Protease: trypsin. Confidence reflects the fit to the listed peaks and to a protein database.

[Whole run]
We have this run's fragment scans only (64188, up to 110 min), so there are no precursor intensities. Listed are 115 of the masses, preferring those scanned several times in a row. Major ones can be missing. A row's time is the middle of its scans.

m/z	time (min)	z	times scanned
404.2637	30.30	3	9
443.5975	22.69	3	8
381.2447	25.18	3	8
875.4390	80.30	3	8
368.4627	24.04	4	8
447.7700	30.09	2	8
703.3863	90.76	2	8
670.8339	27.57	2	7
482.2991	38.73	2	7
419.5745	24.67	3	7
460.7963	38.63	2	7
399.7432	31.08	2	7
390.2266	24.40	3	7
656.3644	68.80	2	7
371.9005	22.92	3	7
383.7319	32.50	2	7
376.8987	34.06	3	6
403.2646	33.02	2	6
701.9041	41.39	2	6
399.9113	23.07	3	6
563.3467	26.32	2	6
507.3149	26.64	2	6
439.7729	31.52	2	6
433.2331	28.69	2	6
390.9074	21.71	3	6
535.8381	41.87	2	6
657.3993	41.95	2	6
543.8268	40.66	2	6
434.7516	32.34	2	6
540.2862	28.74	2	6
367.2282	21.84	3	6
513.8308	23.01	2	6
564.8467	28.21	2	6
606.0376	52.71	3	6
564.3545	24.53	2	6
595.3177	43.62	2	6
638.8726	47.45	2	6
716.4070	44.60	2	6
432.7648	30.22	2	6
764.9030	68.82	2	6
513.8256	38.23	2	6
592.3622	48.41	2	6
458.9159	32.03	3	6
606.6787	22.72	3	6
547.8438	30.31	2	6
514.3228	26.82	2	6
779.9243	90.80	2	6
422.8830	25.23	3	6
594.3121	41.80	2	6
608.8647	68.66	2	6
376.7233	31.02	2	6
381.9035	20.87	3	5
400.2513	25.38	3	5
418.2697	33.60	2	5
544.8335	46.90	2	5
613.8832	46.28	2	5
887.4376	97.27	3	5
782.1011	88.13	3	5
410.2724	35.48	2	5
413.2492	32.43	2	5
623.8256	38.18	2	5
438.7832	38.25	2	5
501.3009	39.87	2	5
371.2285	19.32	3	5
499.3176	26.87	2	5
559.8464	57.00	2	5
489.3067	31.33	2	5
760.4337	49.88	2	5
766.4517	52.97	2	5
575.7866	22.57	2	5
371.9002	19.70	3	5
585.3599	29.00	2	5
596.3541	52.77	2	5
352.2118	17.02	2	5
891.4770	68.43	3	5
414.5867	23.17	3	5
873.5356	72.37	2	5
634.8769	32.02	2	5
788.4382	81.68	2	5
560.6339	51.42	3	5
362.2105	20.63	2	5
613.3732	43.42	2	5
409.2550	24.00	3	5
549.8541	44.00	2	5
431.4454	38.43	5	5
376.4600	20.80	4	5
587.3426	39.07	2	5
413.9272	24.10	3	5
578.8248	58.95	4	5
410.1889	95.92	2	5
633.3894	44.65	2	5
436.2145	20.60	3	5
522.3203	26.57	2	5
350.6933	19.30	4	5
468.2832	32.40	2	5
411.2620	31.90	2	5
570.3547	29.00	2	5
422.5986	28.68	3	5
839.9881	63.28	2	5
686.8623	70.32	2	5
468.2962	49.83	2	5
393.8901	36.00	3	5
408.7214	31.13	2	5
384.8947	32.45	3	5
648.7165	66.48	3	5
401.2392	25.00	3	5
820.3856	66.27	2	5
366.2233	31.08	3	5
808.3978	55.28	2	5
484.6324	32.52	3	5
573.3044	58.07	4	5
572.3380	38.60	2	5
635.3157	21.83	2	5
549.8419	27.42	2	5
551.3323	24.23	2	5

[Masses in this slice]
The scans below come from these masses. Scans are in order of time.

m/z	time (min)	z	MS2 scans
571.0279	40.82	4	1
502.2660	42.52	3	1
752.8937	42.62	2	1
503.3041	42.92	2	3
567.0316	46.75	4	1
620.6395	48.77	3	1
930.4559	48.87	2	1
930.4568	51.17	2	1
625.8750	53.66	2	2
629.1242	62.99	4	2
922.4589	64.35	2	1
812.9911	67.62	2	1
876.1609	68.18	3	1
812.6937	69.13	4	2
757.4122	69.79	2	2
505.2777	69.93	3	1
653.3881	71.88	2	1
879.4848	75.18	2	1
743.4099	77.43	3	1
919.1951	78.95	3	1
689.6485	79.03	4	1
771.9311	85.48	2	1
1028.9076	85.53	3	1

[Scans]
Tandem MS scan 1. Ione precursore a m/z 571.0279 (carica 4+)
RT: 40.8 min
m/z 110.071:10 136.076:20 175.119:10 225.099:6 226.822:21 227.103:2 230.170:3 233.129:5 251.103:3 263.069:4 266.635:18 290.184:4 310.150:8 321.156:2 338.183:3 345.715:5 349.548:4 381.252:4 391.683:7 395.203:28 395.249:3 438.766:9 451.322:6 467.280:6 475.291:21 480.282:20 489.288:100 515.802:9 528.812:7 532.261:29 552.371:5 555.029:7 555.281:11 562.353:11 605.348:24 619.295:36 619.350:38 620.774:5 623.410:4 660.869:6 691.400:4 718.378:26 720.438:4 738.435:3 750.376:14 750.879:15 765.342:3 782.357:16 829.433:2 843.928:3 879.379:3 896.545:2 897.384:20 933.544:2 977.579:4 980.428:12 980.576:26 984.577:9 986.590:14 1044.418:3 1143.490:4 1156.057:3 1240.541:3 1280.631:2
Putative peptide: [+304.2071]-RTQVSTPYM[+15.9949]DYSHGYR (prob. 99%)
Annotation: 175.119 is y1, 338.183 is y2, 395.203 is y3, 532.261 is y4, 266.635 is y4++, 619.295 is y5, 310.150 is y5++, 782.357 is y6, 391.683 is y6++, 897.384 is y7, 1044.418 is y8, 345.715 is b3++, 395.249 is b4++, 438.766 is b5++, 977.579 is b6, 489.288 is b6++, 619.350 is b8++, 750.376 is b10++, 321.156 is y2-NH3, 879.379 is y7-H2O, 1143.490 is y9-CH4SO, 1240.541 is y10-CH4SO, 480.282 is b6-H2O++, 528.812 is b7-H2O++, 555.029 is p-CH4SO++++, 225.099 is int SH, 251.103 is int YS, 263.069 is int M[+15.9949]D, 110.071 is imm(H), 136.076 is imm(Y), 555.281 is p-CH4SO++++ isotope, 750.879 is b10++ isotope

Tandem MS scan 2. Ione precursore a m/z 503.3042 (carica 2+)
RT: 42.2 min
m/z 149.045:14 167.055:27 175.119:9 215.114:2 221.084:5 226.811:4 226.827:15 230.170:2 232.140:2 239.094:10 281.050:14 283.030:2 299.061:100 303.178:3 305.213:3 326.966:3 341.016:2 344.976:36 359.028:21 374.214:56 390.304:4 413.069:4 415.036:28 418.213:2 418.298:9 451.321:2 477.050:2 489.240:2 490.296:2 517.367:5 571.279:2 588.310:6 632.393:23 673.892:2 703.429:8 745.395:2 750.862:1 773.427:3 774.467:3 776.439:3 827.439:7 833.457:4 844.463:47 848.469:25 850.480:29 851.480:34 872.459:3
Putative peptide: [+304.2071]-IVDAAGR (prob. 99%)
Annotation: 175.119 is y1, 232.140 is y2, 303.178 is y3, 374.214 is y4, 489.240 is y5, 588.310 is y6, 418.298 is b1, 517.367 is b2, 632.393 is b3, 703.429 is b4, 774.467 is b5, 215.114 is y2-NH3, 571.279 is y6-NH3, 390.304 is a1, 305.213 is intact tag

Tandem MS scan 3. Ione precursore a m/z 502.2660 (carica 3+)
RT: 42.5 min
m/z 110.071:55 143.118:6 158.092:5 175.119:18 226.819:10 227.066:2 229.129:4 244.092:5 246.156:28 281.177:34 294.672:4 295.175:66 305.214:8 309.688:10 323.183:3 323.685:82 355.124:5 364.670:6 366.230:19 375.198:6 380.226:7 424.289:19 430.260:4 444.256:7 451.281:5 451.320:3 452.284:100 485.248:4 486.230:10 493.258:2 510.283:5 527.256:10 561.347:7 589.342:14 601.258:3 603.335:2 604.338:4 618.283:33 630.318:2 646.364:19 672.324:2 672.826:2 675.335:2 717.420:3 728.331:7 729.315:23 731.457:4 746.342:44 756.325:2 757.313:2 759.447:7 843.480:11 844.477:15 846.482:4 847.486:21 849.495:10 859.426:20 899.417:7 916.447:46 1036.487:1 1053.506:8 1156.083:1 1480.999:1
Putative peptide: [+304.2071]-FHGLQDQEAR (prob. 99%)
Annotation: 175.119 is y1, 246.156 is y2, 375.198 is y3, 618.283 is y5, 746.342 is y6, 859.426 is y7, 916.447 is y8, 1053.506 is y9, 527.256 is y9++, 452.284 is b1, 589.342 is b2, 295.175 is b2++, 646.364 is b3, 323.685 is b3++, 759.447 is b4, 380.226 is b4++, 444.256 is b5++, 630.318 is b8++, 158.092 is y1-NH3, 229.129 is y2-NH3, 485.248 is y4-H2O, 486.230 is y4-NH3, 601.258 is y5-NH3, 728.331 is y6-H2O, 729.315 is y6-NH3, 364.670 is y6-H2O++, 899.417 is y8-NH3, 1036.487 is y9-NH3, 493.258 is b6-NH3++, 424.289 is a1, 561.347 is a2, 731.457 is a4, 244.092 is int QD, 110.071 is imm(H), 305.214 is intact tag

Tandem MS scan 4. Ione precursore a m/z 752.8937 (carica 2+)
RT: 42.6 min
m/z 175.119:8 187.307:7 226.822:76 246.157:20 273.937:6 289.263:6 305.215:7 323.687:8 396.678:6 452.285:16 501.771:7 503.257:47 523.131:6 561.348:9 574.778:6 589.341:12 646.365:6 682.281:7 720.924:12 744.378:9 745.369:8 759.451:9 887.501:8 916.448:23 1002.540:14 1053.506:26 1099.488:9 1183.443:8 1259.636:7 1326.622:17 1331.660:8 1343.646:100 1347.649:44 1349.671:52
Same neutral mass as scan 3, at another charge and at about the same time. Shared peaks include scan 3's b1, b2, b3, b4, y1, y2, y8 and y9.
Putative peptide: [+304.2071]-FHGLQDQEAR (prob. 99%)
Annotation: 175.119 is y1, 246.157 is y2, 503.257 is y4, 916.448 is y8, 1053.506 is y9, 452.285 is b1, 589.341 is b2, 646.365 is b3, 759.451 is b4, 887.501 is b5, 1002.540 is b6, 501.771 is b6++, 1259.636 is b8, 561.348 is a2, 744.378 is p-NH3++, 305.215 is intact tag

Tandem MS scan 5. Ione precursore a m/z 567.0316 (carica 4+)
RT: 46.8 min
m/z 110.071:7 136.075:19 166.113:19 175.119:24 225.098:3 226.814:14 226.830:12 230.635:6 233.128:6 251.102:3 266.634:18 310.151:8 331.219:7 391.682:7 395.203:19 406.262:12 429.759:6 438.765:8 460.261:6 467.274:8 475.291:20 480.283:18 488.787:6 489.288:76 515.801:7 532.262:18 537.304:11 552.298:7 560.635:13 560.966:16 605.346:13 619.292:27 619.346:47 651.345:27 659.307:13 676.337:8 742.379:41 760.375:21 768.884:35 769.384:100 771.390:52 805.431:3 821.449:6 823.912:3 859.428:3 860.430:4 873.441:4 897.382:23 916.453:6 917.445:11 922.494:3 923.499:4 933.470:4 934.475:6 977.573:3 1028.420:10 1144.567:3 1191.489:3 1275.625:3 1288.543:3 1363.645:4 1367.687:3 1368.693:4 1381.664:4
Relative to scan 1, the neutral mass is about 15.99 Da lighter. Shared peaks include that scan's y1, y3, y4, y4++, y5, y5++, y6++ and y7. Shifted by that mass, divided by the ion's charge: scan 1's b10++ to 742.379, y8 to 1028.420.
Putative peptide: [+304.2071]-RTQVSTPYMDYSHGYR (prob. 98%)
Annotation: 175.119 is y1, 395.203 is y3, 532.262 is y4, 266.634 is y4++, 619.292 is y5, 310.151 is y5++, 391.682 is y6++, 897.382 is y7, 1028.420 is y8, 1191.489 is y9, 1288.543 is y10, 438.765 is b5++, 977.573 is b6, 489.288 is b6++, 619.346 is b8++, 742.379 is b10++, 823.912 is b11++, 429.759 is b5-H2O++, 480.283 is b6-H2O++, 225.098 is int SH, 251.102 is int YS, 110.071 is imm(H), 136.075 is imm(Y)
Looks chimeric with: [+304.2071]-TMNLGTVSEERR (3+, m/z 566.30): 331.219 is y2, 460.261 is y3, 537.304 is b2, 651.345 is b3, 676.337 is y5, 821.449 is b5, 922.494 is b6, 933.470 is y8

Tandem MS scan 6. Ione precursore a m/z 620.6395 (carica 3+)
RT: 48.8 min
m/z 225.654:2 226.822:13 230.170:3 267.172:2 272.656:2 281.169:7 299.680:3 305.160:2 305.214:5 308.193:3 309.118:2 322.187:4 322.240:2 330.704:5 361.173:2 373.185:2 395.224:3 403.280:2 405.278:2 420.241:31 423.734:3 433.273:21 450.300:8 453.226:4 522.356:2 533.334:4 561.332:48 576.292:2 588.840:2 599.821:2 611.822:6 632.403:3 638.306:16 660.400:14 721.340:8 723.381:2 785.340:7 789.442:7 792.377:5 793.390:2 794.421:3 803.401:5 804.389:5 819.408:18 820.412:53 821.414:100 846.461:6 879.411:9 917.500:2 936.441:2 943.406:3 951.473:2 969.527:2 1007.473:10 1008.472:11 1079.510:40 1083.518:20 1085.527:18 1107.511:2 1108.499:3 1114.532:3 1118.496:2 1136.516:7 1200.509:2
Putative peptide: [+304.2071]-QQVEGASAM[+15.9949]GQMFR (prob. 99%)
Annotation: 322.187 is y2, 453.226 is y3, 638.306 is y5, 785.340 is y6, 943.406 is y8, 1200.509 is y11, 433.273 is b1, 561.332 is b2, 660.400 is b3, 789.442 is b4, 846.461 is b5, 917.500 is b6, 305.160 is y2-NH3, 721.340 is y6-CH4SO, 792.377 is y7-CH4SO, 879.411 is y8-CH4SO, 1007.473 is y10-CH4SO, 1136.516 is y11-CH4SO, 405.278 is a1, 533.334 is a2, 632.403 is a3, 305.214 is intact tag, 1008.472 is y10-CH4SO isotope

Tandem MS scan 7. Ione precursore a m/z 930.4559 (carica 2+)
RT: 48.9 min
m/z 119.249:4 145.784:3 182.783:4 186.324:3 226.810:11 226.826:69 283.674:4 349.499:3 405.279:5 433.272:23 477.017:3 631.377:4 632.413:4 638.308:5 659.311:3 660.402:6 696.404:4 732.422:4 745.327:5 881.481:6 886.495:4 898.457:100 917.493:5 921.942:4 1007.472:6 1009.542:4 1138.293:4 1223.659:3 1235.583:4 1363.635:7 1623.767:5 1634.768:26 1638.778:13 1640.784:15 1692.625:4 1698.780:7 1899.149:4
The same neutral mass as scan 6, at another charge and at about the same time. Shared peaks include scan 6's b1, b3, b6 and y5.
Putative peptide: [+304.2071]-QQVEGASAM[+15.9949]GQMFR (prob. 85%); something unlisted (prob. 15%)
Annotation: 638.308 is y5, 433.272 is b1, 660.402 is b3, 917.493 is b6, 1007.472 is y10-CH4SO, 1235.583 is y12-CH4SO, 1363.635 is y13-CH4SO, 405.279 is a1, 632.413 is a3, 898.457 is p-CH4SO++, 921.942 is p-NH3++

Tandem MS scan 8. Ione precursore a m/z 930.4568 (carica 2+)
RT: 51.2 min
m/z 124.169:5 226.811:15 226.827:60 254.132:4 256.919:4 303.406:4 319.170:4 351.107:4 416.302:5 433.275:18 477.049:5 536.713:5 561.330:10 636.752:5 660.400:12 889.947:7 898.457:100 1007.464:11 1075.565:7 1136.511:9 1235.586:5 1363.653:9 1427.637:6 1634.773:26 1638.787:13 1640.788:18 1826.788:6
The same neutral mass as scan 6, in a different charge state, but 2 min later. A modification may sit on another residue here, which would move the fragments between the two sites. Recurring here: that scan's b1, b2 and b3.
Putative peptide: [+304.2071]-QQVEGASAMGQM[+15.9949]FR (prob. 55%); [+304.2071]-QQVEGASAM[+15.9949]GQMFR (prob. 35%)
Annotation for the leading candidate: 1427.637 is y13, 433.275 is b1, 561.330 is b2, 660.400 is b3, 1075.565 is b8, 1007.464 is y10-CH4SO, 1136.511 is y11-CH4SO, 1235.586 is y12-CH4SO, 898.457 is p-CH4SO++

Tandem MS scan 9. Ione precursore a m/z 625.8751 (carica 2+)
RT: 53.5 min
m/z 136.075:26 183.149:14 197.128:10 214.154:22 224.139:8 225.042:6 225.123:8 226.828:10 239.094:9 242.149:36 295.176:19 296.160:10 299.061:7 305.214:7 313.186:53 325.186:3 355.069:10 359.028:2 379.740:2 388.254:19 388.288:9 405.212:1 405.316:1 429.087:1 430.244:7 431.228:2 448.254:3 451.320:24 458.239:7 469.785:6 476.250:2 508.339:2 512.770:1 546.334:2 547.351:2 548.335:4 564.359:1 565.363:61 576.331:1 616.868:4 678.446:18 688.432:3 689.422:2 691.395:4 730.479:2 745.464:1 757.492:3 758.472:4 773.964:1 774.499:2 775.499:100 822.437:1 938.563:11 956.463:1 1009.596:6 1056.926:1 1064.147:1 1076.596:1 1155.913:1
Putative peptide: QLAYPINK[+304.2071] (prob. 99%)
Annotation: 451.320 is y1, 565.363 is y2, 678.446 is y3, 775.499 is y4, 388.254 is y4++, 938.563 is y5, 469.785 is y5++, 1009.596 is y6, 242.149 is b2, 313.186 is b3, 476.250 is b4, 547.351 is y2-H2O, 548.335 is y2-NH3, 757.492 is y4-H2O, 758.472 is y4-NH3, 379.740 is y4-NH3++, 224.139 is b2-H2O, 225.123 is b2-NH3, 295.176 is b3-H2O, 296.160 is b3-NH3, 458.239 is b4-H2O, 214.154 is a2, 448.254 is a4, 616.868 is p-H2O++, 325.186 is int PIN, 136.075 is imm(Y), 305.214 is intact tag

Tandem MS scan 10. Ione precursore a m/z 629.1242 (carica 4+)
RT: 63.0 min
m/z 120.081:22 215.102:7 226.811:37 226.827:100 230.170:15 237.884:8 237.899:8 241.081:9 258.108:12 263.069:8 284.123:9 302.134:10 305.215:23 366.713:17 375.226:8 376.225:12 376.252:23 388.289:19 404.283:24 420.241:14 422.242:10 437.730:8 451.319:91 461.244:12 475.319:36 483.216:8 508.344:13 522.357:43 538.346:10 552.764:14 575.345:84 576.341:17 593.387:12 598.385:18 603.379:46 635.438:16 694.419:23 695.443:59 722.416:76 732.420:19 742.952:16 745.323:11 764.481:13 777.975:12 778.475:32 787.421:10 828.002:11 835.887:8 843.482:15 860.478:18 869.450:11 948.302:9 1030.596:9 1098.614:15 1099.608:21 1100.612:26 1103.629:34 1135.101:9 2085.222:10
Putative peptide: [+304.2071]-AVQEQVASEK[+304.2071]AELAK[+304.2071] (prob. 99%)
Annotation: 451.319 is y1, 522.357 is y2, 635.438 is y3, 764.481 is y4, 777.975 is y9++, 376.252 is b1, 475.319 is b2, 603.379 is b3, 732.420 is b4, 860.478 is b5, 1030.596 is b7, 1099.608 is b8-H2O, 305.215 is intact tag, 1100.612 is b8-H2O isotope

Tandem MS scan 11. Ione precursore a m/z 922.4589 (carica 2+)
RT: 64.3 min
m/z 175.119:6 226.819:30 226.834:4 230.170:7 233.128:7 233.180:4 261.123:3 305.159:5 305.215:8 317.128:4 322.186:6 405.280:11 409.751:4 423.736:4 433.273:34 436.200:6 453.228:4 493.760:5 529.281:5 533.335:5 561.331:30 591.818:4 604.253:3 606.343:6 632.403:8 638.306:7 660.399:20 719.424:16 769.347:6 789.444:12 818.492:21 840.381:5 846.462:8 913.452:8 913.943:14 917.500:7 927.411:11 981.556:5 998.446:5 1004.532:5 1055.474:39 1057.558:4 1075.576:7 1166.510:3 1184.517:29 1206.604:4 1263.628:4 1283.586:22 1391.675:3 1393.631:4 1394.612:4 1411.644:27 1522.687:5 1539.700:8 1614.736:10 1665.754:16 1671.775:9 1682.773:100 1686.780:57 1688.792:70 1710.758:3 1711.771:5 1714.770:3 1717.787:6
Against scan 6, the neutral mass is about 15.99 Da lighter. Recurring here: scan 6's b2, b3, b4, b5, b6, y2, y3 and y5. Shifted by that mass: scan 6's y6 to 769.347, y8 to 927.411, y11 to 1184.517.
Putative peptide: [+304.2071]-QQVEGASAMGQMFR (prob. 99%)
Annotation: 175.119 is y1, 322.186 is y2, 453.228 is y3, 638.306 is y5, 769.347 is y6, 840.381 is y7, 927.411 is y8, 998.446 is y9, 1055.474 is y10, 1184.517 is y11, 1283.586 is y12, 1411.644 is y13, 433.273 is b1, 561.331 is b2, 660.399 is b3, 789.444 is b4, 846.462 is b5, 917.500 is b6, 1004.532 is b7, 1075.576 is b8, 1206.604 is b9, 1263.628 is b10, 305.159 is y2-NH3, 436.200 is y3-NH3, 1166.510 is y11-H2O, 1393.631 is y13-H2O, 1394.612 is y13-NH3, 1057.558 is b8-H2O, 405.280 is a1, 533.335 is a2, 632.403 is a3, 913.452 is p-H2O++, 913.943 is p-NH3++, 317.128 is int MGQ, 305.215 is intact tag

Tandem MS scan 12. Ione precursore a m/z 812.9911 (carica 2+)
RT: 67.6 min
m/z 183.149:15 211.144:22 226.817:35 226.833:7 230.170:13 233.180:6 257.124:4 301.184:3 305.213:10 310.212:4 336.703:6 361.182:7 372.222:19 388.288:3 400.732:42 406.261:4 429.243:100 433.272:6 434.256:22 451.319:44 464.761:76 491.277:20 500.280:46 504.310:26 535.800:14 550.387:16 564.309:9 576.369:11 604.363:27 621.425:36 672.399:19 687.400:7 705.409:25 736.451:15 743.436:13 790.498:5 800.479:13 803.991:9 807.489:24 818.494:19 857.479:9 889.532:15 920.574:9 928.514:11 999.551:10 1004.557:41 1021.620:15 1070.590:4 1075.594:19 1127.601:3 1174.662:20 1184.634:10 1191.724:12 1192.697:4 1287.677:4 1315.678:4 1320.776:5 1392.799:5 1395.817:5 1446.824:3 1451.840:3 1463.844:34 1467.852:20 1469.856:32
Putative peptide: [+304.2071]-EGITIADAVK[+304.2071] (prob. 99%)
Annotation: 451.319 is y1, 550.387 is y2, 621.425 is y3, 736.451 is y4, 807.489 is y5, 920.574 is y6, 1021.620 is y7, 1191.724 is y9, 434.256 is b1, 491.277 is b2, 604.363 is b3, 705.409 is b4, 818.494 is b5, 889.532 is b6, 1004.557 is b7, 1075.594 is b8, 1174.662 is b9, 687.400 is b4-H2O, 800.479 is b5-H2O, 406.261 is a1, 576.369 is a3, 790.498 is a5, 803.991 is p-H2O++, 305.213 is intact tag

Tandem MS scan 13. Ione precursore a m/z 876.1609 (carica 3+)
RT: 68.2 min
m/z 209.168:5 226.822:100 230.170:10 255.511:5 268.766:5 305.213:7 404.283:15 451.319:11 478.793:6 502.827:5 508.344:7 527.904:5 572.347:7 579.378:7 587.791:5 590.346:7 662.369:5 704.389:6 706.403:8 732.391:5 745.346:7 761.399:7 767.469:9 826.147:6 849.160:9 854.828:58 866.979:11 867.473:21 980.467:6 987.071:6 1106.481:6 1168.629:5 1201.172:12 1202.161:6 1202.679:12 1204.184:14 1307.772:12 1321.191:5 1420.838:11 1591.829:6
Putative peptide: [+304.2071]-VADNM[+15.9949]ELILSTDK[+304.2071]GQVIR (prob. 99%)
Annotation: 572.347 is y5, 502.827 is y6++, 1307.772 is y9, 1420.838 is y10, 767.469 is y11++, 404.283 is b1, 590.346 is b3, 704.389 is b4, 980.467 is b6, 854.828 is p-CH4SO+++, 305.213 is intact tag

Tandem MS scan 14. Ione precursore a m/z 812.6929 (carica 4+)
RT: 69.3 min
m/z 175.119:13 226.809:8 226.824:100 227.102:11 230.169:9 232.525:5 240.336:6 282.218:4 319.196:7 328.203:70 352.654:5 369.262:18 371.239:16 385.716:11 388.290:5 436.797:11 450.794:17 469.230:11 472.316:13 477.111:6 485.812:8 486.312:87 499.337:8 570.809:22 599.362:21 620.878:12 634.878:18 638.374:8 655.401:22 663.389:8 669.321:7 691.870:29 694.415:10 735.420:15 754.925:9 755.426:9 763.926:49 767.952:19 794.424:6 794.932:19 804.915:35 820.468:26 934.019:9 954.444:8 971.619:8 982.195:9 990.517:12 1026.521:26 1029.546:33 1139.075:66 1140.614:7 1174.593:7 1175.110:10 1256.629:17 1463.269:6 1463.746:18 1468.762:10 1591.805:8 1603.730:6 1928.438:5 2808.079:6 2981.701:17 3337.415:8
Putative peptide: [+304.2071]-K[+304.2071]YAPEAGGSGIPEIEGALEDQRPVR (prob. 99%)
Annotation: 175.119 is y1, 371.239 is y3, 655.401 is y5, 328.203 is y5++, 385.716 is y6++, 1140.614 is y10, 570.809 is y10++, 691.870 is y12++, 804.915 is y14++, 990.517 is y19++, 1139.075 is y22++, 1174.593 is y23++, 369.262 is b1++, 450.794 is b2++, 971.619 is b3, 486.312 is b3++, 599.362 is b5++, 634.878 is b6++, 663.389 is b7++, 735.420 is b9++, 763.926 is b10++, 820.468 is b11++, 638.374 is y5-NH3, 1591.805 is y14-NH3, 754.925 is b10-H2O++, 227.102 is int PE, 469.230 is int PEIE, 755.426 is b10-H2O++ isotope

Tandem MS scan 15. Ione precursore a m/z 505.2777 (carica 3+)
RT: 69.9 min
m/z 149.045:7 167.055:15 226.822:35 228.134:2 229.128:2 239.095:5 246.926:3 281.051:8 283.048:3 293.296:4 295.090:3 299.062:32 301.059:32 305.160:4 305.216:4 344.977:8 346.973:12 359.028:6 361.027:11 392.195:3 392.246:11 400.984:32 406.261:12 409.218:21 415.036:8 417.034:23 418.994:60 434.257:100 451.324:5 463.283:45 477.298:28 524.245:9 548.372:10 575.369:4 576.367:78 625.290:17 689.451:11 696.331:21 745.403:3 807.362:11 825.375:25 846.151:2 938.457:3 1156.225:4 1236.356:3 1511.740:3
Putative peptide: [+304.2071]-SALIEATDSFR (prob. 99%)
Annotation: 409.218 is y3, 524.245 is y4, 625.290 is y5, 696.331 is y6, 825.375 is y7, 938.457 is y8, 392.246 is b1, 463.283 is b2, 576.367 is b3, 689.451 is b4, 305.160 is y2-NH3, 392.195 is y3-NH3, 807.362 is y7-H2O, 548.372 is a3, 305.216 is intact tag

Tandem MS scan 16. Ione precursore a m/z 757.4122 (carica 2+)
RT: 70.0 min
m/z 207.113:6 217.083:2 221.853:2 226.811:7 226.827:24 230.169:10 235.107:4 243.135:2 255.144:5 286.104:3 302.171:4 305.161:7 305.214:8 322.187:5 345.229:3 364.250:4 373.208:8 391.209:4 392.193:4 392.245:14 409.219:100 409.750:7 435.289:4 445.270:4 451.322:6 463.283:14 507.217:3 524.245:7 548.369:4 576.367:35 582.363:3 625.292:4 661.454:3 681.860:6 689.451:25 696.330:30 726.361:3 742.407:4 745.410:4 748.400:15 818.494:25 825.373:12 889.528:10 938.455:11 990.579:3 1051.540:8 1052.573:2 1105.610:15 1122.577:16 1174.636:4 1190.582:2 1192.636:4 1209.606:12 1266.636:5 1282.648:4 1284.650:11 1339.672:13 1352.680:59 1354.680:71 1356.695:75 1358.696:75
Same neutral mass as scan 15, at another charge and at about the same time. Recurring here: scan 15's b3, b4, y3, y4, y5, y6, y7 and y8.
Putative peptide: [+304.2071]-SALIEATDSFR (prob. 99%)
Annotation: 322.187 is y2, 409.219 is y3, 524.245 is y4, 625.292 is y5, 696.330 is y6, 825.373 is y7, 938.455 is y8, 1051.540 is y9, 1122.577 is y10, 392.245 is b1, 463.283 is b2, 576.367 is b3, 689.451 is b4, 818.494 is b5, 889.528 is b6, 990.579 is b7, 1105.610 is b8, 1192.636 is b9, 305.161 is y2-NH3, 391.209 is y3-H2O, 392.193 is y3-NH3, 507.217 is y4-NH3, 445.270 is b2-H2O, 1174.636 is b9-H2O, 364.250 is a1, 435.289 is a2, 548.369 is a3, 661.454 is a4, 748.400 is p-H2O++, 207.113 is int SF-CO, 217.083 is int TD, 235.107 is int SF, 243.135 is int IE, 305.214 is intact tag

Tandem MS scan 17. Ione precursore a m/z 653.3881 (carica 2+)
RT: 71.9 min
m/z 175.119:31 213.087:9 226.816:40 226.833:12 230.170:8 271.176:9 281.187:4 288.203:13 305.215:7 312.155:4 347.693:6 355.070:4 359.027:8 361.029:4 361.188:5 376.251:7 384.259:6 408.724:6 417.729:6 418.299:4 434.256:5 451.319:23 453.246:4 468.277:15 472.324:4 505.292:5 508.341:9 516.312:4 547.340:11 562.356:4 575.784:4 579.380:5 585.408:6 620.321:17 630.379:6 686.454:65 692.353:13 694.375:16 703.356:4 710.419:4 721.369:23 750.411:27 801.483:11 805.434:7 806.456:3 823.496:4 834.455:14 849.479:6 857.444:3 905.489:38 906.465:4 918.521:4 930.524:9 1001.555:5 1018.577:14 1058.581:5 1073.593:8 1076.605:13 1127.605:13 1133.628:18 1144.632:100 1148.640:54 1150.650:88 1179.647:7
Putative peptide: [+304.2071]-AEDTLALLR (prob. 99%)
Annotation: 175.119 is y1, 288.203 is y2, 472.324 is y4, 585.408 is y5, 686.454 is y6, 801.483 is y7, 930.524 is y8, 376.251 is b1, 505.292 is b2, 620.321 is b3, 721.369 is b4, 834.455 is b5, 905.489 is b6, 1018.577 is b7, 271.176 is y2-NH3, 384.259 is y3-NH3, 703.356 is b4-H2O, 806.456 is a5, 305.215 is intact tag

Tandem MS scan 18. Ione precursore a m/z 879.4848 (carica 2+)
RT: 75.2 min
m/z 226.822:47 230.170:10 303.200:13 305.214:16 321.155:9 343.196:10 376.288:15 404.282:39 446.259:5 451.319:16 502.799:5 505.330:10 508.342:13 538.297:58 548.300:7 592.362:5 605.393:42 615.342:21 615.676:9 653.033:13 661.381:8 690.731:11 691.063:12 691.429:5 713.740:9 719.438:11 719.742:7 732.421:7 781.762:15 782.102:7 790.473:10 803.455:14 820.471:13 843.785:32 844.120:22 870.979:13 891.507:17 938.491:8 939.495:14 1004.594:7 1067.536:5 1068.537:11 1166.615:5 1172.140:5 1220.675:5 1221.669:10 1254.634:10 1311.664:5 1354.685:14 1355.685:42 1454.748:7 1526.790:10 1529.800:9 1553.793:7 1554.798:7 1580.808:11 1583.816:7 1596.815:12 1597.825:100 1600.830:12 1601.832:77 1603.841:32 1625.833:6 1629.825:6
Putative peptide: [+304.2071]-VTSVEAITDTVYR (prob. 99%)
Annotation: 538.297 is y4, 938.491 is y8, 1067.536 is y9, 1166.615 is y10, 1354.685 is y12, 404.282 is b1, 505.330 is b2, 592.362 is b3, 691.429 is b4, 820.471 is b5, 891.507 is b6, 1004.594 is b7, 1220.675 is b9, 321.155 is y2-NH3, 376.288 is a1, 305.214 is intact tag

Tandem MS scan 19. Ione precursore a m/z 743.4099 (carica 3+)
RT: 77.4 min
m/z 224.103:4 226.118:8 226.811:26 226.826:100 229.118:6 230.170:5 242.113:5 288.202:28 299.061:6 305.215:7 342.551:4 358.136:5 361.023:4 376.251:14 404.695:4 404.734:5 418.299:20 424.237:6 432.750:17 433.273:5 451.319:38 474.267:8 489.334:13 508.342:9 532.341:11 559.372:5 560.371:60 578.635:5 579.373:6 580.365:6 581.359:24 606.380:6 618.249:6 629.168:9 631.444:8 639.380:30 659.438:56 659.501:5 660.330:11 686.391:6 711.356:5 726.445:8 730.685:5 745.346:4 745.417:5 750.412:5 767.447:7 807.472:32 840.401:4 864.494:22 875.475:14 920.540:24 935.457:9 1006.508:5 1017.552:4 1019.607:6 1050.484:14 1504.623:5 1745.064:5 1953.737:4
Putative peptide: [+304.2071]-IYPELVETDPQGMK[+304.2071] (prob. 99%)
Annotation: 451.319 is y1, 639.380 is y3, 767.447 is y4, 864.494 is y5, 432.750 is y5++, 418.299 is b1, 581.359 is b2, 920.540 is b5, 1019.607 is b6, 750.412 is y4-NH3, 424.237 is y5-NH3++, 305.215 is intact tag

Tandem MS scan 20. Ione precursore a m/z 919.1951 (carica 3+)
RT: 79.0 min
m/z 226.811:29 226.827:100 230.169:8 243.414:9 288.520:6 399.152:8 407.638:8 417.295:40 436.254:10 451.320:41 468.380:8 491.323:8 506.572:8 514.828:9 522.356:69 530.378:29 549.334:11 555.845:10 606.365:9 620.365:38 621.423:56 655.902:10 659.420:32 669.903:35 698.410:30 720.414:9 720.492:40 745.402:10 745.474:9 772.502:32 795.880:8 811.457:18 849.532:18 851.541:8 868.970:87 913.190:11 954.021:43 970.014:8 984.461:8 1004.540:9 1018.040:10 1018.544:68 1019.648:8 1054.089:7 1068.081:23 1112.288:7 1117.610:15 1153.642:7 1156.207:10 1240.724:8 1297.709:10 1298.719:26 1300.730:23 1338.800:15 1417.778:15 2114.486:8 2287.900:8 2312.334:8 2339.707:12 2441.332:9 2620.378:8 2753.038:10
Putative peptide: [+304.2071]-MLK[+304.2071]EEVGPEDVAEVVAK[+304.2071] (prob. 99%)
Annotation: 451.320 is y1, 522.356 is y2, 621.423 is y3, 720.492 is y4, 849.532 is y5, 1019.648 is y7, 1417.778 is y11, 436.254 is b1, 549.334 is b2, 491.323 is b3++, 555.845 is b4++, 620.365 is b5++, 1338.800 is b6, 669.903 is b6++, 698.410 is b7++, 811.457 is b9++, 868.970 is b10++, 954.021 is b12++, 1018.544 is b13++, 1068.081 is b14++, 1117.610 is b15++, 913.190 is p-H2O+++, 399.152 is int GPED

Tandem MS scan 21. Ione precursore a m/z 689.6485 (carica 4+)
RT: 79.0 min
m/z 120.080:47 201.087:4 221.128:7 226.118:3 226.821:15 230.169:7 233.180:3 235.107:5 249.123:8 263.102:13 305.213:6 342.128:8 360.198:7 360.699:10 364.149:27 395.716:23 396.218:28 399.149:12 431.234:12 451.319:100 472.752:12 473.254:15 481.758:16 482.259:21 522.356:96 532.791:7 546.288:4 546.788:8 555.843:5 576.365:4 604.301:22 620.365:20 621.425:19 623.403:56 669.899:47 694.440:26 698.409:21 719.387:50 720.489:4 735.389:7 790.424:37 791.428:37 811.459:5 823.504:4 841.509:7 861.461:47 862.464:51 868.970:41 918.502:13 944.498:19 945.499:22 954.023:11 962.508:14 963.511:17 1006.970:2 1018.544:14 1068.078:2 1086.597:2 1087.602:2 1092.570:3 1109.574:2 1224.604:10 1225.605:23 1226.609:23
The same neutral mass as scan 20, in a different charge state and at about the same time. The peaks in common include that scan's b10++, b12++, b13++, b14++, y1, y2, y3 and y4.
Putative peptide: [+304.2071]-MLK[+304.2071]EEVGPEDVAEVVAK[+304.2071] (prob. 99%)
Annotation: 451.319 is y1, 522.356 is y2, 621.425 is y3, 720.489 is y4, 555.843 is b4++, 620.365 is b5++, 669.899 is b6++, 698.409 is b7++, 811.459 is b9++, 868.970 is b10++, 918.502 is b11++, 954.023 is b12++, 1018.544 is b13++, 1068.078 is b14++, 342.128 is int PED, 399.149 is int GPED, 305.213 is intact tag
Looks chimeric with: [+304.2071]-EGIDAATFDFATAK[+304.2071] (3+, m/z 689.04): 623.403 is y3, 694.440 is y4, 719.387 is b4, 790.424 is b5, 841.509 is y5, 861.461 is b6, 962.508 is b7, 1109.574 is b8, 1224.604 is b9

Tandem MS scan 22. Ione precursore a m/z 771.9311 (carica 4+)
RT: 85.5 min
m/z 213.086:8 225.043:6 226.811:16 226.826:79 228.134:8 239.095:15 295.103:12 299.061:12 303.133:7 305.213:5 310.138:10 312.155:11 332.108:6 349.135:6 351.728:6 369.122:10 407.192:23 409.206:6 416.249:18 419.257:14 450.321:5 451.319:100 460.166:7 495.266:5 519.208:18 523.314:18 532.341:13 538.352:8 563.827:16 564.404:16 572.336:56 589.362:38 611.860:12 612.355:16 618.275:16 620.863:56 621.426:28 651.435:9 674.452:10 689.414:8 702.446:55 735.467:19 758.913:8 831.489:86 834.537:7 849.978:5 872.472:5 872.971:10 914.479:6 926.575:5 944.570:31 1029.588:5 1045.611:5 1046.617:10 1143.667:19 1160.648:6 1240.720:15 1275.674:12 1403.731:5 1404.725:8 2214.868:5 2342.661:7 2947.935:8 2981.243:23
Putative peptide: [+304.2071]-NLGIELTDDQLNITPPPDVNGLK[+304.2071] (prob. 99%)
Annotation: 451.319 is y1, 564.404 is y2, 621.426 is y3, 735.467 is y4, 834.537 is y5, 1046.617 is y7, 1143.667 is y8, 572.336 is y8++, 1240.720 is y9, 620.863 is y9++, 419.257 is b1, 532.341 is b2, 589.362 is b3, 702.446 is b4, 831.489 is b5, 944.570 is b6, 1045.611 is b7, 1160.648 is b8, 1275.674 is b9, 1403.731 is b10, 1029.588 is y7-NH3, 563.827 is y8-NH3++, 611.860 is y9-H2O++, 612.355 is y9-NH3++, 674.452 is a4, 213.086 is int PD, 228.134 is int LN, 310.138 is int PPD, 312.155 is int PDV, 332.108 is int TDD, 407.192 is int PPPD, 409.206 is int PPDV, 460.166 is int TDDQ, 305.213 is intact tag, 1404.725 is b10 isotope

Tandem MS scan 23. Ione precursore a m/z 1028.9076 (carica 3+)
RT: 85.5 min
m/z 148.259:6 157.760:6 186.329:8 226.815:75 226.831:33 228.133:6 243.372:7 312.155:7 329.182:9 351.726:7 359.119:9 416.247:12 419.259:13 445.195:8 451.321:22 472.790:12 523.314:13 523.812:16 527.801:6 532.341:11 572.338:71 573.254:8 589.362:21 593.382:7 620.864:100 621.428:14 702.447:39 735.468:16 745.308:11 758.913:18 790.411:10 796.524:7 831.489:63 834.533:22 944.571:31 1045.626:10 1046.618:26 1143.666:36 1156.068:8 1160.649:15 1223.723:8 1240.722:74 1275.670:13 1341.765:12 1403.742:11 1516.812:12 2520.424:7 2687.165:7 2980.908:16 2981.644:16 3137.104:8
The same neutral mass as scan 22, in a different charge state and at about the same time. Recurring here: scan 22's y3, y4, y5, y7, y8, y8++, y9 and y9++.
Putative peptide: [+304.2071]-NLGIELTDDQLNITPPPDVNGLK[+304.2071] (prob. 99%)
Annotation: 451.321 is y1, 621.428 is y3, 735.468 is y4, 834.533 is y5, 1046.618 is y7, 523.812 is y7++, 1143.666 is y8, 572.338 is y8++, 1240.722 is y9, 620.864 is y9++, 1341.765 is y10, 419.259 is b1, 532.341 is b2, 589.362 is b3, 702.447 is b4, 831.489 is b5, 944.571 is b6, 1045.626 is b7, 1160.649 is b8, 1275.670 is b9, 1403.742 is b10, 1516.812 is b11, 228.133 is int LN, 312.155 is int PDV, 329.182 is int NIT, 359.119 is int DDQ, 445.195 is int LTDD

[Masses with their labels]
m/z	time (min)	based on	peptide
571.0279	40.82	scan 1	[+304.2071]-RTQVSTPYM[+15.9949]DYSHGYR
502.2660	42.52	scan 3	[+304.2071]-FHGLQDQEAR
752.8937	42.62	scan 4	[+304.2071]-FHGLQDQEAR
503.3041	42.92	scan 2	[+304.2071]-IVDAAGR
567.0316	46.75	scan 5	[+304.2071]-RTQVSTPYMDYSHGYR
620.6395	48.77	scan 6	[+304.2071]-QQVEGASAM[+15.9949]GQMFR
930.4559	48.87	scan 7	[+304.2071]-QQVEGASAM[+15.9949]GQMFR
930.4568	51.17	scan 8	[+304.2071]-QQVEGASAMGQM[+15.9949]FR (site uncertain)
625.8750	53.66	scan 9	QLAYPINK[+304.2071]
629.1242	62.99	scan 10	[+304.2071]-AVQEQVASEK[+304.2071]AELAK[+304.2071]
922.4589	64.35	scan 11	[+304.2071]-QQVEGASAMGQMFR
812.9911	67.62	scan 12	[+304.2071]-EGITIADAVK[+304.2071]
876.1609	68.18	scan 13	[+304.2071]-VADNM[+15.9949]ELILSTDK[+304.2071]GQVIR
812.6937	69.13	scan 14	[+304.2071]-K[+304.2071]YAPEAGGSGIPEIEGALEDQRPVR
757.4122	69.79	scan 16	[+304.2071]-SALIEATDSFR
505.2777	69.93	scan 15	[+304.2071]-SALIEATDSFR
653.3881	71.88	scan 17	[+304.2071]-AEDTLALLR
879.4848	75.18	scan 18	[+304.2071]-VTSVEAITDTVYR
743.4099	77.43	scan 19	[+304.2071]-IYPELVETDPQGMK[+304.2071]
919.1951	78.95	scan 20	[+304.2071]-MLK[+304.2071]EEVGPEDVAEVVAK[+304.2071]
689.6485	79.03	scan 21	[+304.2071]-MLK[+304.2071]EEVGPEDVAEVVAK[+304.2071]
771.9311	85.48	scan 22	[+304.2071]-NLGIELTDDQLNITPPPDVNGLK[+304.2071]
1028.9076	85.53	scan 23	[+304.2071]-NLGIELTDDQLNITPPPDVNGLK[+304.2071]